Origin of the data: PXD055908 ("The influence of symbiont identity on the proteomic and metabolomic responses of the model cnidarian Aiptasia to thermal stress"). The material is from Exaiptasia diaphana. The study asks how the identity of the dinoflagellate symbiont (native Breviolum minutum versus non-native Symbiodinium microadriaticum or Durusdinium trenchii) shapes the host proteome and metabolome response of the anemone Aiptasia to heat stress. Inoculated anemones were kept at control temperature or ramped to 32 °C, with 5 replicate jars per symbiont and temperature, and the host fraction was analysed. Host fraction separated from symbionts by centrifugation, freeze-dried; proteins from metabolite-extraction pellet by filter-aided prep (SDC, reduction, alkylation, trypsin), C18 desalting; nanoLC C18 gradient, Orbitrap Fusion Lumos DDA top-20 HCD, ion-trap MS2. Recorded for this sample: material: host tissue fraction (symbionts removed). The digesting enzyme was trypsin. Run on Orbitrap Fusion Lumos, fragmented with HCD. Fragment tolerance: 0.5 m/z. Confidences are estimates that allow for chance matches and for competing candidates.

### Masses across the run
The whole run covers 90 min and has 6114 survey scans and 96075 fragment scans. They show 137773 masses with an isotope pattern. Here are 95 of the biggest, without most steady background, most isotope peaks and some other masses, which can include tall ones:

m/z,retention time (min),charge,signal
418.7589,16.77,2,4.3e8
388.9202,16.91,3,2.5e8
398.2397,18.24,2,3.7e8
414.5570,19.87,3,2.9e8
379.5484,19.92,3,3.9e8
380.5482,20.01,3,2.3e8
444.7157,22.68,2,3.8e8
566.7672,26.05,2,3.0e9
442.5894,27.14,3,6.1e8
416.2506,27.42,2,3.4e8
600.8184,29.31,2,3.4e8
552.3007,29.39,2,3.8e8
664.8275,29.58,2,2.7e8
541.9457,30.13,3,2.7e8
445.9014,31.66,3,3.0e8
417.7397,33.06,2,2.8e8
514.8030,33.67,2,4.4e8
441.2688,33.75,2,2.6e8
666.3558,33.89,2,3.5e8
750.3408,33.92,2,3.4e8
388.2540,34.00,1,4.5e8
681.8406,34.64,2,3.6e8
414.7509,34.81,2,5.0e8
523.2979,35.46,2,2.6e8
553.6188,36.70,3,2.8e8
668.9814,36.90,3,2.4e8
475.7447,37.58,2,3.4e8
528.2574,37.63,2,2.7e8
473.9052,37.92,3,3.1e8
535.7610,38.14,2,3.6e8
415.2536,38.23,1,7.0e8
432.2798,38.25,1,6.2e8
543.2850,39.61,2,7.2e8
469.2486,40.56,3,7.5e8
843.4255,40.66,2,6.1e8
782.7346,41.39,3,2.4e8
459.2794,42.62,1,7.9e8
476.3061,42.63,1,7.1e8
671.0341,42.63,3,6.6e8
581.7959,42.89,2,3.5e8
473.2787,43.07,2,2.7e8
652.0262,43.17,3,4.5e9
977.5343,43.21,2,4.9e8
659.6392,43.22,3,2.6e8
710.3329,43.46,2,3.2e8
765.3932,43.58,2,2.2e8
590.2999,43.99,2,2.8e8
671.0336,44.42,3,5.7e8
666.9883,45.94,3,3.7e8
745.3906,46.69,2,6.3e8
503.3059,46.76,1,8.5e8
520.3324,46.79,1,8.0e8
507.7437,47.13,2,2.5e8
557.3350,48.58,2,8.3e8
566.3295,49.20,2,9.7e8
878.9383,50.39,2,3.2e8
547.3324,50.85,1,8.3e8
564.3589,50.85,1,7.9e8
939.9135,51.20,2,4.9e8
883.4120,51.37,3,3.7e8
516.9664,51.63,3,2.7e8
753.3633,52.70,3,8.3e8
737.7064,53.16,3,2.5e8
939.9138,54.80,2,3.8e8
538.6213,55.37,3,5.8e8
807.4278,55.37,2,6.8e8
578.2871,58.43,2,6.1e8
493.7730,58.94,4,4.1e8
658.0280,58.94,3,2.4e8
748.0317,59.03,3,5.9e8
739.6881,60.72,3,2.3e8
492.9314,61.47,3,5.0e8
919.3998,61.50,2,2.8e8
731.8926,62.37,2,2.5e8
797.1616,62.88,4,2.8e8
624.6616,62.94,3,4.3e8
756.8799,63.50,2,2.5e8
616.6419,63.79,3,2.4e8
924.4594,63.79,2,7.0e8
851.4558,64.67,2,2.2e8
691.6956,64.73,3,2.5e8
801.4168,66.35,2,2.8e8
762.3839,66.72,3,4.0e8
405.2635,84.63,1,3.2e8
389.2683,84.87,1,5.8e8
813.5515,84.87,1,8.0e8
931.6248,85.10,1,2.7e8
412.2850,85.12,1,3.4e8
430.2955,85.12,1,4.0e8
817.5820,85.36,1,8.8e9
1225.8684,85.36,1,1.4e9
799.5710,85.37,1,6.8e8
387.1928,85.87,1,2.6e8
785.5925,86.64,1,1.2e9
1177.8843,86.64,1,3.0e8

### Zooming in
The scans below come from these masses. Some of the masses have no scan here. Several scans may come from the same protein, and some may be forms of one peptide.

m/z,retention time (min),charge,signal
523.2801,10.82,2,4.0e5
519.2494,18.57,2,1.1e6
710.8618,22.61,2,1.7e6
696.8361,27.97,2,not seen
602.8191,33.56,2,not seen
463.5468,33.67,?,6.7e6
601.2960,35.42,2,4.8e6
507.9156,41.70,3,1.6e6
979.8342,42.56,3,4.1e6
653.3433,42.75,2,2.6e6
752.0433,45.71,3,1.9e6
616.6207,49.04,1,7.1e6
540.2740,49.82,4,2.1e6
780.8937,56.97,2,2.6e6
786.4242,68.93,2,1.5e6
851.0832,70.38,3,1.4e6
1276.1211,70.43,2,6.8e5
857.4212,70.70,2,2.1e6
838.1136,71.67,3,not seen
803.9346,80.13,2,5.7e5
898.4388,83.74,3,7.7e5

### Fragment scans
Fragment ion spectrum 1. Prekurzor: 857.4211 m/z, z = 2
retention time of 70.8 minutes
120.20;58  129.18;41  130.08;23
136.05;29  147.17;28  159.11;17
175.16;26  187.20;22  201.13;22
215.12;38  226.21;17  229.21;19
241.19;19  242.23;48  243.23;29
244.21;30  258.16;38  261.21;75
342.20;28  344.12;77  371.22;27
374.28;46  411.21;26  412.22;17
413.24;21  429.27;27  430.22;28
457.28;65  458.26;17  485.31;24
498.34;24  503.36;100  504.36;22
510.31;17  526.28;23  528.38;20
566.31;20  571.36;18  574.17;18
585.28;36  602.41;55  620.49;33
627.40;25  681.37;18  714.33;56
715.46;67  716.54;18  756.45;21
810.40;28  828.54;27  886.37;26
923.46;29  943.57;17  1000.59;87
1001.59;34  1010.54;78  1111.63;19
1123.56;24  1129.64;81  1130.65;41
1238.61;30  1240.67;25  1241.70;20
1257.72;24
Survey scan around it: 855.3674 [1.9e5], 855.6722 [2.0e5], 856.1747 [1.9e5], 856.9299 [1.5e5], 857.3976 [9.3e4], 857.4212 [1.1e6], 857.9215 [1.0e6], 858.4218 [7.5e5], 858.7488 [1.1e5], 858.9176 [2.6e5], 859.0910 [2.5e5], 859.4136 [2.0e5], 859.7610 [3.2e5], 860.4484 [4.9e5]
Interpretation: C(+39.99)AELQEGDILVEINK [0.75]
Source protein: Membrane-associated guanylate kinase, WW and PDZ domain-containing protein 2-like (A0A913XPW5), if the peptide is right
Peak labels:
y_1: 147.17
y_2: 261.21
y_3: 374.28
y_4: 503.36
y_5: 602.41
y_6: 715.46
y_7: 828.54
y_8: 943.57
y_9: 1000.59
y_10: 1129.64
y_11: 1257.72
b_2: 215.12
b_3: 344.12
b_4: 457.28
b_5: 585.28
b_6: 714.33
b_8: 886.37
y_1-18: 129.18
y_2-17: 244.21
y_4-18: 485.31
y_10-18: 1111.63
y_11-17: 1240.67
a_2: 187.20
a_4: 429.27
b_4 M+1: 458.26
y_4 M+1: 504.36
y_6 M+1: 716.54
y_9 M+1: 1001.59
y_10 M+1: 1130.65
y_11-17 M+1: 1241.70

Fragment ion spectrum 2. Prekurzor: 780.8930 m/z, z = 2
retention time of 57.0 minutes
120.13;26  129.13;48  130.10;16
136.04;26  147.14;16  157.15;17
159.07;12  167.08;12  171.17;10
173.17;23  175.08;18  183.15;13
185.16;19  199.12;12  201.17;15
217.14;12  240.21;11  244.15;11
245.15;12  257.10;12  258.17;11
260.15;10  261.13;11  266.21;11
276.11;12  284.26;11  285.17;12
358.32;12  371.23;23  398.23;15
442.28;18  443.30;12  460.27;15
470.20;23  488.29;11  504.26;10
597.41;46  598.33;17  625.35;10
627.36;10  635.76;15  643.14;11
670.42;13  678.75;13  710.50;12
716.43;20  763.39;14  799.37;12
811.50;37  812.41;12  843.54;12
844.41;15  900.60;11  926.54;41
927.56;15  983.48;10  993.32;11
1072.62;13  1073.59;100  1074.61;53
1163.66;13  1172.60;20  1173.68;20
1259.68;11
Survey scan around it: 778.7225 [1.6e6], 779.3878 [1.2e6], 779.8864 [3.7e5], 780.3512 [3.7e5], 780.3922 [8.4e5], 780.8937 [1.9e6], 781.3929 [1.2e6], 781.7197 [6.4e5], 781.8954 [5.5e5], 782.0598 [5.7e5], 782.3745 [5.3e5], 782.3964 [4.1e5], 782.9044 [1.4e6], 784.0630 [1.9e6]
Interpretation: FGPSVFDTLPNGGPR [0.99]
Source protein: Membrane-associated guanylate kinase, WW and PDZ domain-containing protein 2-like (A0A913XPW5)
Peak labels:
y_1: 175.08
y_6: 597.41
y_7: 710.50
y_8: 811.50
y_9: 926.54
y_10: 1073.59
y_11: 1172.60
y_12: 1259.68
b_5: 488.29
y_1-18: 157.15
b_3-18: 284.26
b_4-18: 371.23
b_5-18: 470.20
a_5: 460.27
y_6 M+1: 598.33
y_8 M+1: 812.41
y_9 M+1: 927.56
y_10 M+1: 1074.61

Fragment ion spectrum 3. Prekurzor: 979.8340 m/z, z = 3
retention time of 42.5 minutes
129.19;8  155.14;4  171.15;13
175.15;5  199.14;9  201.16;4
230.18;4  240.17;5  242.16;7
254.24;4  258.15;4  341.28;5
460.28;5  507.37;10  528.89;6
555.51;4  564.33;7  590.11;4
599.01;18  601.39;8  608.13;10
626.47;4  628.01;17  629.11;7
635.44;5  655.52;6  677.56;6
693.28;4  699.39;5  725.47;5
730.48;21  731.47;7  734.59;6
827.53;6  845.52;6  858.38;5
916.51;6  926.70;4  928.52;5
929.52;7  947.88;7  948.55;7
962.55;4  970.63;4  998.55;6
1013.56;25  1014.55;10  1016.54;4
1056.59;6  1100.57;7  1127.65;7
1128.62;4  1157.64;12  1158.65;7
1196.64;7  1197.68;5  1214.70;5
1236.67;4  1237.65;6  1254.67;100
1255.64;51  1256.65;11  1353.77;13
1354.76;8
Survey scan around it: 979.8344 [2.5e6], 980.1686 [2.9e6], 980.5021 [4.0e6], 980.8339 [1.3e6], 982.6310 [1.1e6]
Interpretation: VVGGKEEQTQASIGTVVPGSPADEANLQR [0.99]
Source protein: Membrane-associated guanylate kinase, WW and PDZ domain-containing protein 2-like (A0A913XPW5)
Peak labels:
y_1: 175.15
y_5: 601.39
y_6: 730.48
y_7: 845.52
y_8: 916.51
y_9: 1013.56
y_9^2: 507.37
y_10: 1100.57
y_11: 1157.64
y_12: 1254.67
y_12^2: 628.01
y_13: 1353.77
y_13^2: 677.56
b_2: 199.14
b_7: 699.39
b_8: 827.53
b_9: 928.52
b_10: 1056.59
b_10^2: 528.89
b_11: 1127.65
b_11^2: 564.33
b_12: 1214.70
b_12^2: 608.13
y_12-18: 1236.67
y_12-17: 1237.65
b_12-18: 1196.64
b_12-18^2: 599.01
a_2: 171.15
y_6 M+1: 731.47
y_9 M+1: 1014.55
b_11 M+1: 1128.62
y_11 M+1: 1158.65
y_12 M+1: 1255.64
y_13 M+1: 1354.76

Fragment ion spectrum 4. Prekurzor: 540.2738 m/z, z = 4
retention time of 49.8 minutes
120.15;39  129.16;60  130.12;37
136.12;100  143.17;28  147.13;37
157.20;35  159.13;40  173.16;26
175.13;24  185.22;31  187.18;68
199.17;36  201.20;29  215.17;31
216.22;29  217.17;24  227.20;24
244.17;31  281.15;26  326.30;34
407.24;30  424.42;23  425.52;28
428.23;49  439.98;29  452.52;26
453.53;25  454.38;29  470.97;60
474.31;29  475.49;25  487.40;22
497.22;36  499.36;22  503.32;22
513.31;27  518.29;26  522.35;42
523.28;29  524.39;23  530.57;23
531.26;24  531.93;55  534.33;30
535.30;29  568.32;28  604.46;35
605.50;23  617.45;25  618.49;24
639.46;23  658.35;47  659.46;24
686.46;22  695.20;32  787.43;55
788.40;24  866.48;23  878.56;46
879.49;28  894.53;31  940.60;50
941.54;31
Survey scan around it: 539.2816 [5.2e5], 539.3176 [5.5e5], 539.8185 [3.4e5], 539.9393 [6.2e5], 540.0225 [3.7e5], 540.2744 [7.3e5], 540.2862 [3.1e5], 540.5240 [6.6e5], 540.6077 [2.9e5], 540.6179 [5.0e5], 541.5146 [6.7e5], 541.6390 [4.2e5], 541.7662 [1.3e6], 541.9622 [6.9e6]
Interpretation: ALRSDDEYDTIDVELFKK via the M+1 peak [0.99]
Source protein: Membrane-associated guanylate kinase, WW and PDZ domain-containing protein 2-like (A0A913XPW5)
Peak labels:
y_1: 147.13
y_7: 878.56
y_7^2: 439.98
y_10^2: 604.46
b_2: 185.22
b_4: 428.23
b_6: 658.35
b_7: 787.43
y_1-18: 129.16
a_2: 157.20
immonium F: 120.15
immonium Y: 136.12
b_6 M+1: 659.46
b_7 M+1: 788.40
y_7 M+1: 879.49

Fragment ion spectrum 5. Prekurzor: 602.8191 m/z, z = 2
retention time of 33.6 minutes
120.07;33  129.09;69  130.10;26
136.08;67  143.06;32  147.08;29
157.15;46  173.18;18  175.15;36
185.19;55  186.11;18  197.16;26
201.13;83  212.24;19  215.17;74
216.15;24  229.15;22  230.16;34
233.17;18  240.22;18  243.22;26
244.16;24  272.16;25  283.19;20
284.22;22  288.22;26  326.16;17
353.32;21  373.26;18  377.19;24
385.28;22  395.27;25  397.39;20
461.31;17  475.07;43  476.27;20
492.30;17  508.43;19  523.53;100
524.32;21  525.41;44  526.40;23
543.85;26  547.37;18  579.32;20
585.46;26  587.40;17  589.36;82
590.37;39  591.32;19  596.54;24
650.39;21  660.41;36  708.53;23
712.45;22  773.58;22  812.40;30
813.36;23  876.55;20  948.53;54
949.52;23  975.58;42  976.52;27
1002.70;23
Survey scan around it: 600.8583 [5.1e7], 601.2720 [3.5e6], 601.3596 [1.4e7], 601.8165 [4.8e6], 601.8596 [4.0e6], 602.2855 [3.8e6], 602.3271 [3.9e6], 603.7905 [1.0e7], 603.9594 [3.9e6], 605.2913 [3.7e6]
Interpretation: EITSLAPPTM(+15.99)K via the M+1 peak [0.90]
Source protein: a variant or close relative of Actin (A0A913Y8A7)
Peak labels:
y_1: 147.08
y_3: 395.27
y_4: 492.30
y_5: 589.36
y_6: 660.41
y_7: 773.58
b_2: 243.22
b_7: 712.45
y_1-18: 129.09
y_3-18: 377.19
b_3-18: 326.16
a_2: 215.17
y_5 M+1: 590.37

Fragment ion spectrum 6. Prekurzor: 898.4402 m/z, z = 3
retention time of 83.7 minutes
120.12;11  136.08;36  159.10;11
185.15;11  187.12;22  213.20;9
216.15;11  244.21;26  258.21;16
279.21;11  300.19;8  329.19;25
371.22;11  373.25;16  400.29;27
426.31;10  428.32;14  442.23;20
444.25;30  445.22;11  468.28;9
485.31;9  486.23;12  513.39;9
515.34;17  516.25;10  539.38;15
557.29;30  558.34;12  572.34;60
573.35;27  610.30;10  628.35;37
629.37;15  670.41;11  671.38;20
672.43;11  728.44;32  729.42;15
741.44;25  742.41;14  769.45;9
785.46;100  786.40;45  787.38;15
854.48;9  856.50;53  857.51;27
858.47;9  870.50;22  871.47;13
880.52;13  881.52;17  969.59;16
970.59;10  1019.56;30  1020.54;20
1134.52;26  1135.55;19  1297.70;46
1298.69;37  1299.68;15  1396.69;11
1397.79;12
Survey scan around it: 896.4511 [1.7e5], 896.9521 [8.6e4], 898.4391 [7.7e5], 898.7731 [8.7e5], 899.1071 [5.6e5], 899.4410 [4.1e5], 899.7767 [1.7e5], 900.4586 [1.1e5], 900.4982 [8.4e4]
Interpretation: DAADALALEVSQLVYDYAGGVGDRPQ [0.99]
Source protein: Phosphoacetylglucosamine mutase (A0A913Y410)
Peak labels:
y_2: 244.21
y_3: 400.29
y_4: 515.34
y_5: 572.34
y_6: 671.38
y_7: 728.44
y_8: 785.46
y_9: 856.50
y_10: 1019.56
y_11: 1134.52
b_2: 187.12
b_3: 258.21
b_4: 373.25
b_5: 444.25
b_6: 557.29
b_7: 628.35
b_8: 741.44
b_9: 870.50
b_10: 969.59
b_5-18: 426.31
b_6-18: 539.38
b_7-18: 610.30
a_2: 159.10
y_12 or b_13: 1297.70
y_13 or b_14: 1396.69
immonium Y: 136.08
b_5 M+1: 445.22
b_6 M+1: 558.34
y_5 M+1: 573.35
b_7 M+1: 629.37
y_6 M+1: 672.43
y_7 M+1: 729.42
b_8 M+1: 742.41
y_8 M+1: 786.40
y_9 M+1: 857.51
b_9 M+1: 871.47
b_10 M+1: 970.59
y_10 M+1: 1020.54
y_11 M+1: 1135.55

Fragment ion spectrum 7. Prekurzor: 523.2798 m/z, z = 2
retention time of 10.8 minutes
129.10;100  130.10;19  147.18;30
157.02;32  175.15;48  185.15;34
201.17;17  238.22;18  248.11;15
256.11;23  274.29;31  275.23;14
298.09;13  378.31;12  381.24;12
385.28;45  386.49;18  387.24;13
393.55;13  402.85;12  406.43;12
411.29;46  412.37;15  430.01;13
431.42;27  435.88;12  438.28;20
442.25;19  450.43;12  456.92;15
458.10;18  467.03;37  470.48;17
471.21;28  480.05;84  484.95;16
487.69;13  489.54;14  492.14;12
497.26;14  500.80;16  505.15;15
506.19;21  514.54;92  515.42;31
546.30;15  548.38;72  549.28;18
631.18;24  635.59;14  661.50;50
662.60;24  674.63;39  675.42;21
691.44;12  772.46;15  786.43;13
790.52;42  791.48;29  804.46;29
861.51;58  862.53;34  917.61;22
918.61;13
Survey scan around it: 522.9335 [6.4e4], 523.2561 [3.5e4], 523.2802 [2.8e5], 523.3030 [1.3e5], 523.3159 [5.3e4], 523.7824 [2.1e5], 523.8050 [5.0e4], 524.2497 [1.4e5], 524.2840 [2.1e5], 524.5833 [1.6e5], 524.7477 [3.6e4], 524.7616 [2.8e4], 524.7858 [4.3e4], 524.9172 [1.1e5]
Interpretation: SPAEIHHVR [0.99]
Source protein: Membrane-associated guanylate kinase, WW and PDZ domain-containing protein 2-like (A0A913XPW5)
Peak labels:
y_1: 175.15
y_2: 274.29
y_3: 411.29
y_4: 548.38
y_5: 661.50
y_6: 790.52
y_7: 861.51
y_7^2: 431.42
y_8^2: 480.05
b_2: 185.15
b_3: 256.11
b_4: 385.28
b_7: 772.46
b_3-18: 238.22
a_2: 157.02
prec-18^2: 514.54
y_3 M+1: 412.37
y_4 M+1: 549.28
y_5 M+1: 662.60
y_7 M+1: 862.53

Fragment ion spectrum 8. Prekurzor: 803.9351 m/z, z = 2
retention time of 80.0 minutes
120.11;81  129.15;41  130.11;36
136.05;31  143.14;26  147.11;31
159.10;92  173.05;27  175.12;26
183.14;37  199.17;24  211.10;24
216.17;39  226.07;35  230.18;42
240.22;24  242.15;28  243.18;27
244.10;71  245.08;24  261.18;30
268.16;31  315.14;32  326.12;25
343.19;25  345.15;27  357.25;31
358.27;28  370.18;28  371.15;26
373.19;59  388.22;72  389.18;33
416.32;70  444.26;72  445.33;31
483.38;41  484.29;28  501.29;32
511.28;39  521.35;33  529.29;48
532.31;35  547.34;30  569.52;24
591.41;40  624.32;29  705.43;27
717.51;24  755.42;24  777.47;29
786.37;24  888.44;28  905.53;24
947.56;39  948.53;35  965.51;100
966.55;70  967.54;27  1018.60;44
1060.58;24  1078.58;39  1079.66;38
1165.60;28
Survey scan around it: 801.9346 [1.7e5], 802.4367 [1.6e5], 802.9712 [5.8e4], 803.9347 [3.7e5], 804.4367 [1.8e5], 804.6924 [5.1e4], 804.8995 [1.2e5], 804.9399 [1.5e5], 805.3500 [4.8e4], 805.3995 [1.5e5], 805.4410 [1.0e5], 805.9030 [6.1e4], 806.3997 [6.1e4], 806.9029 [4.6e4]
Interpretation: unidentified

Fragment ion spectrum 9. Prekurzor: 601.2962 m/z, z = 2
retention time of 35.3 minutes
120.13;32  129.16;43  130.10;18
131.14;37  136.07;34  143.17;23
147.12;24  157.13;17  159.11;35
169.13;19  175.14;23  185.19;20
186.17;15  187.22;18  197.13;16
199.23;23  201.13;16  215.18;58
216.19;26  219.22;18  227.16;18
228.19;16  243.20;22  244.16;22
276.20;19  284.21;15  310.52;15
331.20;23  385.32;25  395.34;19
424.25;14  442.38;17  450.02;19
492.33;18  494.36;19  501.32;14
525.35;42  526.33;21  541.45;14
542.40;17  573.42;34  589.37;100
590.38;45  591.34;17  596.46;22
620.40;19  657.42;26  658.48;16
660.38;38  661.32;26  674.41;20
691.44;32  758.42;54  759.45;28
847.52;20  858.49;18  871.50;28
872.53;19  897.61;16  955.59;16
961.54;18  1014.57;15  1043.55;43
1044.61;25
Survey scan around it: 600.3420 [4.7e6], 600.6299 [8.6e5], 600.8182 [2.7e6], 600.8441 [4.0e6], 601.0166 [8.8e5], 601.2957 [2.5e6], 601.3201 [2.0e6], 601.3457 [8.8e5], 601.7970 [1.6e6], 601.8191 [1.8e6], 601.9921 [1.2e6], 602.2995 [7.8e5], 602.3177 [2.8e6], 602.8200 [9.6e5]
Interpretation: SAGDLTYYGVR [0.99]
Source protein: Membrane-associated guanylate kinase, WW and PDZ domain-containing protein 2-like (A0A913XPW5)
Peak labels:
y_1: 175.14
y_4: 494.36
y_5: 657.42
y_6: 758.42
y_7: 871.50
y_9: 1043.55
b_2: 159.11
y_1-18: 157.13
a_2: 131.14
b_4 or y_3: 331.20
immonium Y: 136.07
y_6 M+1: 759.45
y_7 M+1: 872.53
y_9 M+1: 1044.61

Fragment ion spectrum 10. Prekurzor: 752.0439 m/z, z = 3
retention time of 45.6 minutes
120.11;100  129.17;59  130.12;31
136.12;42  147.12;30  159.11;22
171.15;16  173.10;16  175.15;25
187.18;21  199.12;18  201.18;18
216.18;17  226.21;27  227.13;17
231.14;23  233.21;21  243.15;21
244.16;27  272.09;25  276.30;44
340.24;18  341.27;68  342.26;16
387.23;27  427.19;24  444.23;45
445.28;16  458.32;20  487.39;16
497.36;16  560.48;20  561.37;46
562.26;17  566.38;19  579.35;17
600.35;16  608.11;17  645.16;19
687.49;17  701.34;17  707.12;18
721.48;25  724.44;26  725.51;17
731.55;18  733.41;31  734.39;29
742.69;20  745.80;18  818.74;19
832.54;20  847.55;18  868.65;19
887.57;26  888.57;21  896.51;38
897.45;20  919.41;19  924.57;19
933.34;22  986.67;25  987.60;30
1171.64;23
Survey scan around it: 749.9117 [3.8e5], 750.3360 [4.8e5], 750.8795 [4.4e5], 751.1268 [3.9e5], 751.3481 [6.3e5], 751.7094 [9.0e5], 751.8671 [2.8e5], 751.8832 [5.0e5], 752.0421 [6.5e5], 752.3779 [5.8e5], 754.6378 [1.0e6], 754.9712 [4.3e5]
Interpretation: GAFIETGNYEGNLYGTPKPPK via the M+1 peak [0.98]
Source protein: Membrane-associated guanylate kinase, WW and PDZ domain-containing protein 2-like (A0A913XPW5)
Peak labels:
y_1: 147.12
y_2: 244.16
y_3: 341.27
y_3^2: 171.15
y_5: 566.38
y_7: 724.44
y_8: 887.57
y_8^2: 444.23
y_11: 1171.64
y_16^2: 868.65
b_3: 276.30
y_2-18: 226.21
b_11-18^2: 561.37
b_2 or y_1-18: 129.17
prec-18^3: 745.80
immonium F: 120.11
immonium Y: 136.12

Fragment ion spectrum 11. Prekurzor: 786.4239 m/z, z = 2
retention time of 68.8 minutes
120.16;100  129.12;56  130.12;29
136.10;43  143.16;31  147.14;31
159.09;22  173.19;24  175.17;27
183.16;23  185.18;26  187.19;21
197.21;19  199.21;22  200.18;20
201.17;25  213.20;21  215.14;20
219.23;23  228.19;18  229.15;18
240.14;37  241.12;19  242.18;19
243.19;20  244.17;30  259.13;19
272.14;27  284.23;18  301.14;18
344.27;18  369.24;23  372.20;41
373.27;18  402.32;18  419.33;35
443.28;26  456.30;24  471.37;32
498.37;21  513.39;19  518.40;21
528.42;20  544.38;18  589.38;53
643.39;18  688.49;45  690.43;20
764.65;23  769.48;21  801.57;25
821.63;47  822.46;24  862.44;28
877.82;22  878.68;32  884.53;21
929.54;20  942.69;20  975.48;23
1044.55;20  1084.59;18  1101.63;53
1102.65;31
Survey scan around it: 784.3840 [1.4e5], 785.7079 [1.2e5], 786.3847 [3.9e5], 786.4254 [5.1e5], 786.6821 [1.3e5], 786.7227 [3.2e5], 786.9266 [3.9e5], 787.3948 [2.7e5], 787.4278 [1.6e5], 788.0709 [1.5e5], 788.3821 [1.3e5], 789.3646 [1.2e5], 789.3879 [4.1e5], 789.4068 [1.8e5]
Interpretation: (-17.03)-QLFVGDQLVAVNGTK [0.98]
Source protein: Membrane-associated guanylate kinase, WW and PDZ domain-containing protein 2-like (A0A913XPW5)
Peak labels:
y_1: 147.14
y_4: 419.33
y_5: 518.40
y_6: 589.38
y_7: 688.49
y_8: 801.57
y_9: 929.54
y_10: 1044.55
y_11: 1101.63
b_3: 372.20
b_4: 471.37
b_5: 528.42
b_6: 643.39
b_8: 884.53
y_1-18: 129.12
y_11-17: 1084.59
a_2: 197.21
a_3: 344.27
a_4: 443.28
immonium F: 120.16
y_11 M+1: 1102.65

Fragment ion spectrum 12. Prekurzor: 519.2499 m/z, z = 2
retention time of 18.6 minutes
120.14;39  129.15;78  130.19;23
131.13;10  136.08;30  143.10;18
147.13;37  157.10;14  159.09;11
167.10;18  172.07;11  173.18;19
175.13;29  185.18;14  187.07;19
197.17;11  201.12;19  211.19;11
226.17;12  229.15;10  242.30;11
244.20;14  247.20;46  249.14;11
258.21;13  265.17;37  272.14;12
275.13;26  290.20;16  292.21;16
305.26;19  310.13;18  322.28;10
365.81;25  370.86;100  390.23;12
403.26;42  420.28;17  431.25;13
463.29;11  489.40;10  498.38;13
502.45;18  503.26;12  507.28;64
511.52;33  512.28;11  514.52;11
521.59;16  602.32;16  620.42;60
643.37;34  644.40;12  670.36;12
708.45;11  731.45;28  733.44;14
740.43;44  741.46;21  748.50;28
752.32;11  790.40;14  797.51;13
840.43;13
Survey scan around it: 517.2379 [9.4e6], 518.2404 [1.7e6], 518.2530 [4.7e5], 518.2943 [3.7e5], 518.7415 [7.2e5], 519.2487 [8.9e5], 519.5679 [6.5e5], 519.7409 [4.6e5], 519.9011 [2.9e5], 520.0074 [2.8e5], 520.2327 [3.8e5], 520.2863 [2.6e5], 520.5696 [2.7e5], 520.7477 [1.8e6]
Interpretation: no peptide assigned

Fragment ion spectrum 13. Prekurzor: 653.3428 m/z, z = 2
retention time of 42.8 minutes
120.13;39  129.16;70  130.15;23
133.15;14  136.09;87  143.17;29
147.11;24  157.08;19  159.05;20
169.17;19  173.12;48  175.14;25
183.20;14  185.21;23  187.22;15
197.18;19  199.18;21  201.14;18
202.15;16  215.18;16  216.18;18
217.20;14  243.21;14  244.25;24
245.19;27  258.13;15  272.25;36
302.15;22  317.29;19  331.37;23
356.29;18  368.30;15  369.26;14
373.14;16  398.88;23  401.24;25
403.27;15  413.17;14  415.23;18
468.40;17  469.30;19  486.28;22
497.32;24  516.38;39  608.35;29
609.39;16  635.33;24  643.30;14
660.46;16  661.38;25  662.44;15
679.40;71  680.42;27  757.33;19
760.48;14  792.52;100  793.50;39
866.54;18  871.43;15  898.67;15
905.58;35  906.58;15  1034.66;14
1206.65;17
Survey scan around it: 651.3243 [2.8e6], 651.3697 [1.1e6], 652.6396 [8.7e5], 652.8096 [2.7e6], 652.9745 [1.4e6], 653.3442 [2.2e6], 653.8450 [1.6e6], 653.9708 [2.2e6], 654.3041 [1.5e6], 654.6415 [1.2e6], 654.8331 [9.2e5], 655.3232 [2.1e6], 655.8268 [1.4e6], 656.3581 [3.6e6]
Interpretation: VGDEILYINNR [0.99]
Source protein: Membrane-associated guanylate kinase, WW and PDZ domain-containing protein 2-like (A0A913XPW5)
Peak labels:
y_1: 175.14
y_3: 403.27
y_4: 516.38
y_5: 679.40
y_6: 792.52
y_7: 905.58
y_8: 1034.66
y_10: 1206.65
b_2: 157.08
b_3: 272.25
b_4: 401.24
a_2: 129.16
a_3: 244.25
a_4: 373.14
a_5: 486.28
immonium Y: 136.09
y_5 M+1: 680.42
y_6 M+1: 793.50
y_7 M+1: 906.58

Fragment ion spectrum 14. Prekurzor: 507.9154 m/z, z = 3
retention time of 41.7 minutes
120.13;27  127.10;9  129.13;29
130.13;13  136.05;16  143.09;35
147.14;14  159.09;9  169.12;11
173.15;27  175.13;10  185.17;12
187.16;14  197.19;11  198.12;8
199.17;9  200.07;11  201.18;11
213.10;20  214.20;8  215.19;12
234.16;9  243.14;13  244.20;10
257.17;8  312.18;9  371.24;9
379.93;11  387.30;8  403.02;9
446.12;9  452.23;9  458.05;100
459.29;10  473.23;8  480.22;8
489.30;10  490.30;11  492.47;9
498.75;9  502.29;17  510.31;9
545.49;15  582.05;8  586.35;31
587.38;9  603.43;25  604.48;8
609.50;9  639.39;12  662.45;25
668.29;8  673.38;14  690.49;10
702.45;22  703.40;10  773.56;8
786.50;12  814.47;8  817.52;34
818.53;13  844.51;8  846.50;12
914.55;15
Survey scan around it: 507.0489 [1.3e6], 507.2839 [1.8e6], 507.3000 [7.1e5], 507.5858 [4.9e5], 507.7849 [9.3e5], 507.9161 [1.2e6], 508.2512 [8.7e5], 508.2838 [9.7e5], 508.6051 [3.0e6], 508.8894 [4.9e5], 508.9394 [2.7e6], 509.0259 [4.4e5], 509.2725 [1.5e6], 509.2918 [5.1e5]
Interpretation: unassigned

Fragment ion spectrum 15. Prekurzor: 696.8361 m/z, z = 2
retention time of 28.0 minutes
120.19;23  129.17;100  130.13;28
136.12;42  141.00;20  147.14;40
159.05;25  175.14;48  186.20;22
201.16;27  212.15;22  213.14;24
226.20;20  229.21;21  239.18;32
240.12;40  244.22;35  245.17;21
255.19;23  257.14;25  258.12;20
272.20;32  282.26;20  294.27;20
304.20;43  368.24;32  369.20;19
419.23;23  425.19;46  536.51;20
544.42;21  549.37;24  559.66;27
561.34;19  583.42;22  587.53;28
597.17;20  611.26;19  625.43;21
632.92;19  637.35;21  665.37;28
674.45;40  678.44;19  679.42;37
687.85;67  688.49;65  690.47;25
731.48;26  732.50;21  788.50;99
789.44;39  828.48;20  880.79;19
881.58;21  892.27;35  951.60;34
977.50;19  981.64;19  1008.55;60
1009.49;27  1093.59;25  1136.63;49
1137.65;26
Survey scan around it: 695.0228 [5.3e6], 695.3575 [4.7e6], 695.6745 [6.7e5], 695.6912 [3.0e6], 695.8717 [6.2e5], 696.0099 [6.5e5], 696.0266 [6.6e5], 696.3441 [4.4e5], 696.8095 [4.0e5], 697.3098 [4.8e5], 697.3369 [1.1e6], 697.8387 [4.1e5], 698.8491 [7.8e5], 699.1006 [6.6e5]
Interpretation: QQQGYGGPGTFPR [0.99]
Source protein: Membrane-associated guanylate kinase, WW and PDZ domain-containing protein 2-like (A0A913XPW5)
Peak labels:
y_1: 175.14
y_2: 272.20
y_3: 419.23
y_6: 674.45
y_7: 731.48
y_8: 788.50
y_9: 951.60
y_10: 1008.55
y_11: 1136.63
y_12^2: 632.92
b_2: 257.14
y_2-17: 255.19
b_2-18: 239.18
b_2-17: 240.12
b_3-17: 368.24
b_4-17: 425.19
a_2: 229.21
a_11: 1093.59
prec-18^2: 687.85
immonium F: 120.19
immonium Y: 136.12
y_8 M+1: 789.44
y_10 M+1: 1009.49
y_11 M+1: 1137.65

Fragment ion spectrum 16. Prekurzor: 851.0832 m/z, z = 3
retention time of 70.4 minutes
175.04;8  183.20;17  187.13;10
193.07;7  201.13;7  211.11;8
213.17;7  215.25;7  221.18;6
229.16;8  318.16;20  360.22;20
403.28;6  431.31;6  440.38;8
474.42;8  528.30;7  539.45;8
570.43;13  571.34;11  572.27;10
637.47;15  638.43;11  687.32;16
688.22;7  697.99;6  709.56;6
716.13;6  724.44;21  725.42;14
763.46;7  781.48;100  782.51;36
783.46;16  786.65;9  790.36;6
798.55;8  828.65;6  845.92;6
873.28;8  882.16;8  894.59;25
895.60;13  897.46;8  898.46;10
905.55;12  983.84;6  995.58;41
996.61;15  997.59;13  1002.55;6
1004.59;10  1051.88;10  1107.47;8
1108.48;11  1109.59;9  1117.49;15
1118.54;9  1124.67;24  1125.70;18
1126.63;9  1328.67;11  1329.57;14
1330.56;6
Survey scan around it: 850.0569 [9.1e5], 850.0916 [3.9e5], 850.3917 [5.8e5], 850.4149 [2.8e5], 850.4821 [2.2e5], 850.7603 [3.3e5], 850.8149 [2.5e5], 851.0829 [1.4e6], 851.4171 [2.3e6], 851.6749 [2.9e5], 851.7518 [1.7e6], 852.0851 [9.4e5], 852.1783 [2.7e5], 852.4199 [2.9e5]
Interpretation: GYPLPFDPDDPNVETIGSYTVVR [0.99]
Source protein: Membrane-associated guanylate kinase, WW and PDZ domain-containing protein 2-like (A0A913XPW5)
Peak labels:
y_1: 175.04
y_3^2: 187.13
y_4: 474.42
y_5: 637.47
y_6: 724.44
y_7: 781.48
y_8: 894.59
y_9: 995.58
y_10: 1124.67
b_2: 221.18
b_3: 318.16
b_4: 431.31
b_5: 528.30
b_7: 790.36
b_9: 1002.55
b_10: 1117.49
b_12: 1328.67
y_7-18: 763.46
b_17-18^2: 905.55
a_2: 193.07
a_4: 403.28
y_7 M+1: 782.51
y_8 M+1: 895.60
y_9 M+1: 996.61
b_10 M+1: 1118.54
y_10 M+1: 1125.70

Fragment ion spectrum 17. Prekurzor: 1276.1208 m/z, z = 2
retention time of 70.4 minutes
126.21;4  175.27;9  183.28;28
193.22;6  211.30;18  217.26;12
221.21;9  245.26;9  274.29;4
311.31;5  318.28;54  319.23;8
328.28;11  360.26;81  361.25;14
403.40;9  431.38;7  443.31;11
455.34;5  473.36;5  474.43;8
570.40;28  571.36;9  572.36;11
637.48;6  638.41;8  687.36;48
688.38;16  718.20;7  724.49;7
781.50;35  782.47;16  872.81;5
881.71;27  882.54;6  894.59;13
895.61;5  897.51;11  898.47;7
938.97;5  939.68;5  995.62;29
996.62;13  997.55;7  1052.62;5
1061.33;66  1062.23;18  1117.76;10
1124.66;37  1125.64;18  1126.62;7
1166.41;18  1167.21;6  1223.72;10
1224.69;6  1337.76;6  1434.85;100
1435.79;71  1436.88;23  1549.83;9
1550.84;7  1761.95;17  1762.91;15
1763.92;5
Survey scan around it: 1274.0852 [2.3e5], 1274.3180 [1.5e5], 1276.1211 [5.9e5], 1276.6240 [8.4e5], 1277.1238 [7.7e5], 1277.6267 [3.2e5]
Same neutral mass as scan 16, in a different charge state and at about the same time. Shared peaks include that scan's y_1, y_4, y_5, y_6, y_7, y_8, y_9 and y_10.
Interpretation: GYPLPFDPDDPNVETIGSYTVVR [0.99]
Source protein: Membrane-associated guanylate kinase, WW and PDZ domain-containing protein 2-like (A0A913XPW5)
Peak labels:
y_1: 175.27
y_2: 274.29
y_4: 474.43
y_5: 637.48
y_6: 724.49
y_7: 781.50
y_8: 894.59
y_9: 995.62
y_10: 1124.66
y_11: 1223.72
y_12: 1337.76
y_13: 1434.85
y_13^2: 718.20
y_14: 1549.83
y_16: 1761.95
y_16^2: 881.71
y_17^2: 938.97
y_19^2: 1061.33
y_20^2: 1117.76
y_21^2: 1166.41
b_2: 221.21
b_3: 318.28
b_4: 431.38
a_2: 193.22
a_4: 403.40
y_7 M+1: 782.47
y_8 M+1: 895.61
y_9 M+1: 996.62
y_10 M+1: 1125.64
y_11 M+1: 1224.69
y_13 M+1: 1435.79
y_14 M+1: 1550.84
y_16 M+1: 1762.91

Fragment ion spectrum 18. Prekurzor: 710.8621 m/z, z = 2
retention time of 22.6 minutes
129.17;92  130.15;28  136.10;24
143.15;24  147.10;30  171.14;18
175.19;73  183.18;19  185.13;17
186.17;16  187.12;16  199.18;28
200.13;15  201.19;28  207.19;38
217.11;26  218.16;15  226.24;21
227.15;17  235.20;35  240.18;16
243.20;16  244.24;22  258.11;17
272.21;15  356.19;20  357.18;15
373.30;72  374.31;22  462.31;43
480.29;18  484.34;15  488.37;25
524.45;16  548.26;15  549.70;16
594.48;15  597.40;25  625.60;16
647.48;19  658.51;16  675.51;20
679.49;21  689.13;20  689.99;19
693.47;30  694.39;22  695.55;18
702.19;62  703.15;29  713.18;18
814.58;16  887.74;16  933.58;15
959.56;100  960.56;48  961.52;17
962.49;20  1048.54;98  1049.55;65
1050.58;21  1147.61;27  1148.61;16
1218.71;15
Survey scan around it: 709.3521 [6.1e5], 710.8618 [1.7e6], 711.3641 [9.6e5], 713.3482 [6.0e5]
Interpretation: SFARPSGTEDVVR [0.99]
Source protein: Phosphoacetylglucosamine mutase (A0A913Y410)
Peak labels:
y_1: 175.19
y_3: 373.30
y_4: 488.37
y_9: 959.56
y_9^2: 480.29
b_2: 235.20
b_4: 462.31
b_9: 933.58
b_10: 1048.54
b_11: 1147.61
b_2-18: 217.11
a_2: 207.19
a_12: 1218.71
prec-18^2: 702.19
y_3 M+1: 374.31
y_9 M+1: 960.56
b_10 M+1: 1049.55
b_11 M+1: 1148.61

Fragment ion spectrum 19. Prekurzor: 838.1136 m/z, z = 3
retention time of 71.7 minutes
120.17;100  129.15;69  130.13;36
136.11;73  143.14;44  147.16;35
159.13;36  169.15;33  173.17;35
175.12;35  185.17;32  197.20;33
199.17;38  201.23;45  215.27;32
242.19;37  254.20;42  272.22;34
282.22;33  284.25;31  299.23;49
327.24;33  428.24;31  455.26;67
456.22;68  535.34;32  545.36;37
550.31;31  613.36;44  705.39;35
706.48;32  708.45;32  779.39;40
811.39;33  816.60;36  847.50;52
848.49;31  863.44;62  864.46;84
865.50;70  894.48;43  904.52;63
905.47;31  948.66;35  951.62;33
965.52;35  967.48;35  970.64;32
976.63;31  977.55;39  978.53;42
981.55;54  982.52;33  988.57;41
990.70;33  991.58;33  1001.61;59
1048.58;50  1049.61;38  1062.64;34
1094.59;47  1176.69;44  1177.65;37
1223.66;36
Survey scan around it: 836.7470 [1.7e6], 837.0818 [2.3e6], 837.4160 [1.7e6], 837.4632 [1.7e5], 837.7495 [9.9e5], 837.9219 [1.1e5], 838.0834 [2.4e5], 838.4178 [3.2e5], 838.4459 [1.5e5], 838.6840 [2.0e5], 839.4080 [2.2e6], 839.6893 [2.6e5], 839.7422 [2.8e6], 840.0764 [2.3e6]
Interpretation: KLEELPGDVLEIGAGSGPSLDFLR [0.99]
Source protein: Methyltransferase type 11 domain-containing protein (A0A913WUR5)
Peak labels:
y_1: 175.12
y_4: 550.31
y_7: 847.50
y_8: 904.52
y_9: 991.58
y_10: 1048.58
y_12: 1176.69
b_2: 242.19
b_5: 613.36
b_9: 981.55
b_10: 1094.59
b_11: 1223.66
immonium F: 120.17
y_7 M+1: 848.49
y_8 M+1: 905.47
b_9 M+1: 982.52
y_10 M+1: 1049.61
y_12 M+1: 1177.65

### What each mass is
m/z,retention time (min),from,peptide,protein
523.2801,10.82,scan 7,SPAEIHHVR,"Membrane-associated guanylate kinase, WW and PDZ domain-containing protein 2-like (A0A913XPW5)"
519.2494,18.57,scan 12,unlabelled,-
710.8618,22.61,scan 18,SFARPSGTEDVVR,Phosphoacetylglucosamine mutase (A0A913Y410)
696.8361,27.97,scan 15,QQQGYGGPGTFPR,"Membrane-associated guanylate kinase, WW and PDZ domain-containing protein 2-like (A0A913XPW5)"
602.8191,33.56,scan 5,EITSLAPPTM(+15.99)K via the M+1 peak,a variant or close relative of Actin (A0A913Y8A7)
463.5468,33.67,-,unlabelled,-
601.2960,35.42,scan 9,SAGDLTYYGVR,"Membrane-associated guanylate kinase, WW and PDZ domain-containing protein 2-like (A0A913XPW5)"
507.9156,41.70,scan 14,unlabelled,-
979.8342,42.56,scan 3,VVGGKEEQTQASIGTVVPGSPADEANLQR,"Membrane-associated guanylate kinase, WW and PDZ domain-containing protein 2-like (A0A913XPW5)"
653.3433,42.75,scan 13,VGDEILYINNR,"Membrane-associated guanylate kinase, WW and PDZ domain-containing protein 2-like (A0A913XPW5)"
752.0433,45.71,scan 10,GAFIETGNYEGNLYGTPKPPK via the M+1 peak,"Membrane-associated guanylate kinase, WW and PDZ domain-containing protein 2-like (A0A913XPW5)"
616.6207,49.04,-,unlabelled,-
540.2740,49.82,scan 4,ALRSDDEYDTIDVELFKK via the M+1 peak,"Membrane-associated guanylate kinase, WW and PDZ domain-containing protein 2-like (A0A913XPW5)"
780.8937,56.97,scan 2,FGPSVFDTLPNGGPR,"Membrane-associated guanylate kinase, WW and PDZ domain-containing protein 2-like (A0A913XPW5)"
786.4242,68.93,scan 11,(-17.03)-QLFVGDQLVAVNGTK,"Membrane-associated guanylate kinase, WW and PDZ domain-containing protein 2-like (A0A913XPW5)"
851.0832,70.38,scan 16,GYPLPFDPDDPNVETIGSYTVVR,"Membrane-associated guanylate kinase, WW and PDZ domain-containing protein 2-like (A0A913XPW5)"
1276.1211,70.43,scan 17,GYPLPFDPDDPNVETIGSYTVVR,"Membrane-associated guanylate kinase, WW and PDZ domain-containing protein 2-like (A0A913XPW5)"
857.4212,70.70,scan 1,C(+39.99)AELQEGDILVEINK (uncertain),"Membrane-associated guanylate kinase, WW and PDZ domain-containing protein 2-like (A0A913XPW5), if the peptide is right"
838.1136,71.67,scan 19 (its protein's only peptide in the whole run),KLEELPGDVLEIGAGSGPSLDFLR,Methyltransferase type 11 domain-containing protein (A0A913WUR5) (rests on one peptide)
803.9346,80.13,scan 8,unlabelled,-
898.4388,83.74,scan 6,DAADALALEVSQLVYDYAGGVGDRPQ,Phosphoacetylglucosamine mutase (A0A913Y410)

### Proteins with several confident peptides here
- Scans 2, 3, 4, 7, 9, 10, 11, 13, 15, 16 and 17: 10 peptides of Membrane-associated guanylate kinase, WW and PDZ domain-containing protein 2-like (A0A913XPW5). These scans cover residues 175-195, 442-464, 508-520, 530-538, 721-749, 814-824, 896-910, 1260-1277, 1314-1324 and 1352-1366 of its 1390 residues. Scan 1 may belong here too.
- Scans 6 and 18: 2 peptides of Phosphoacetylglucosamine mutase (A0A913Y410). These scans cover residues 495-507 and 516-541 of its 541 residues.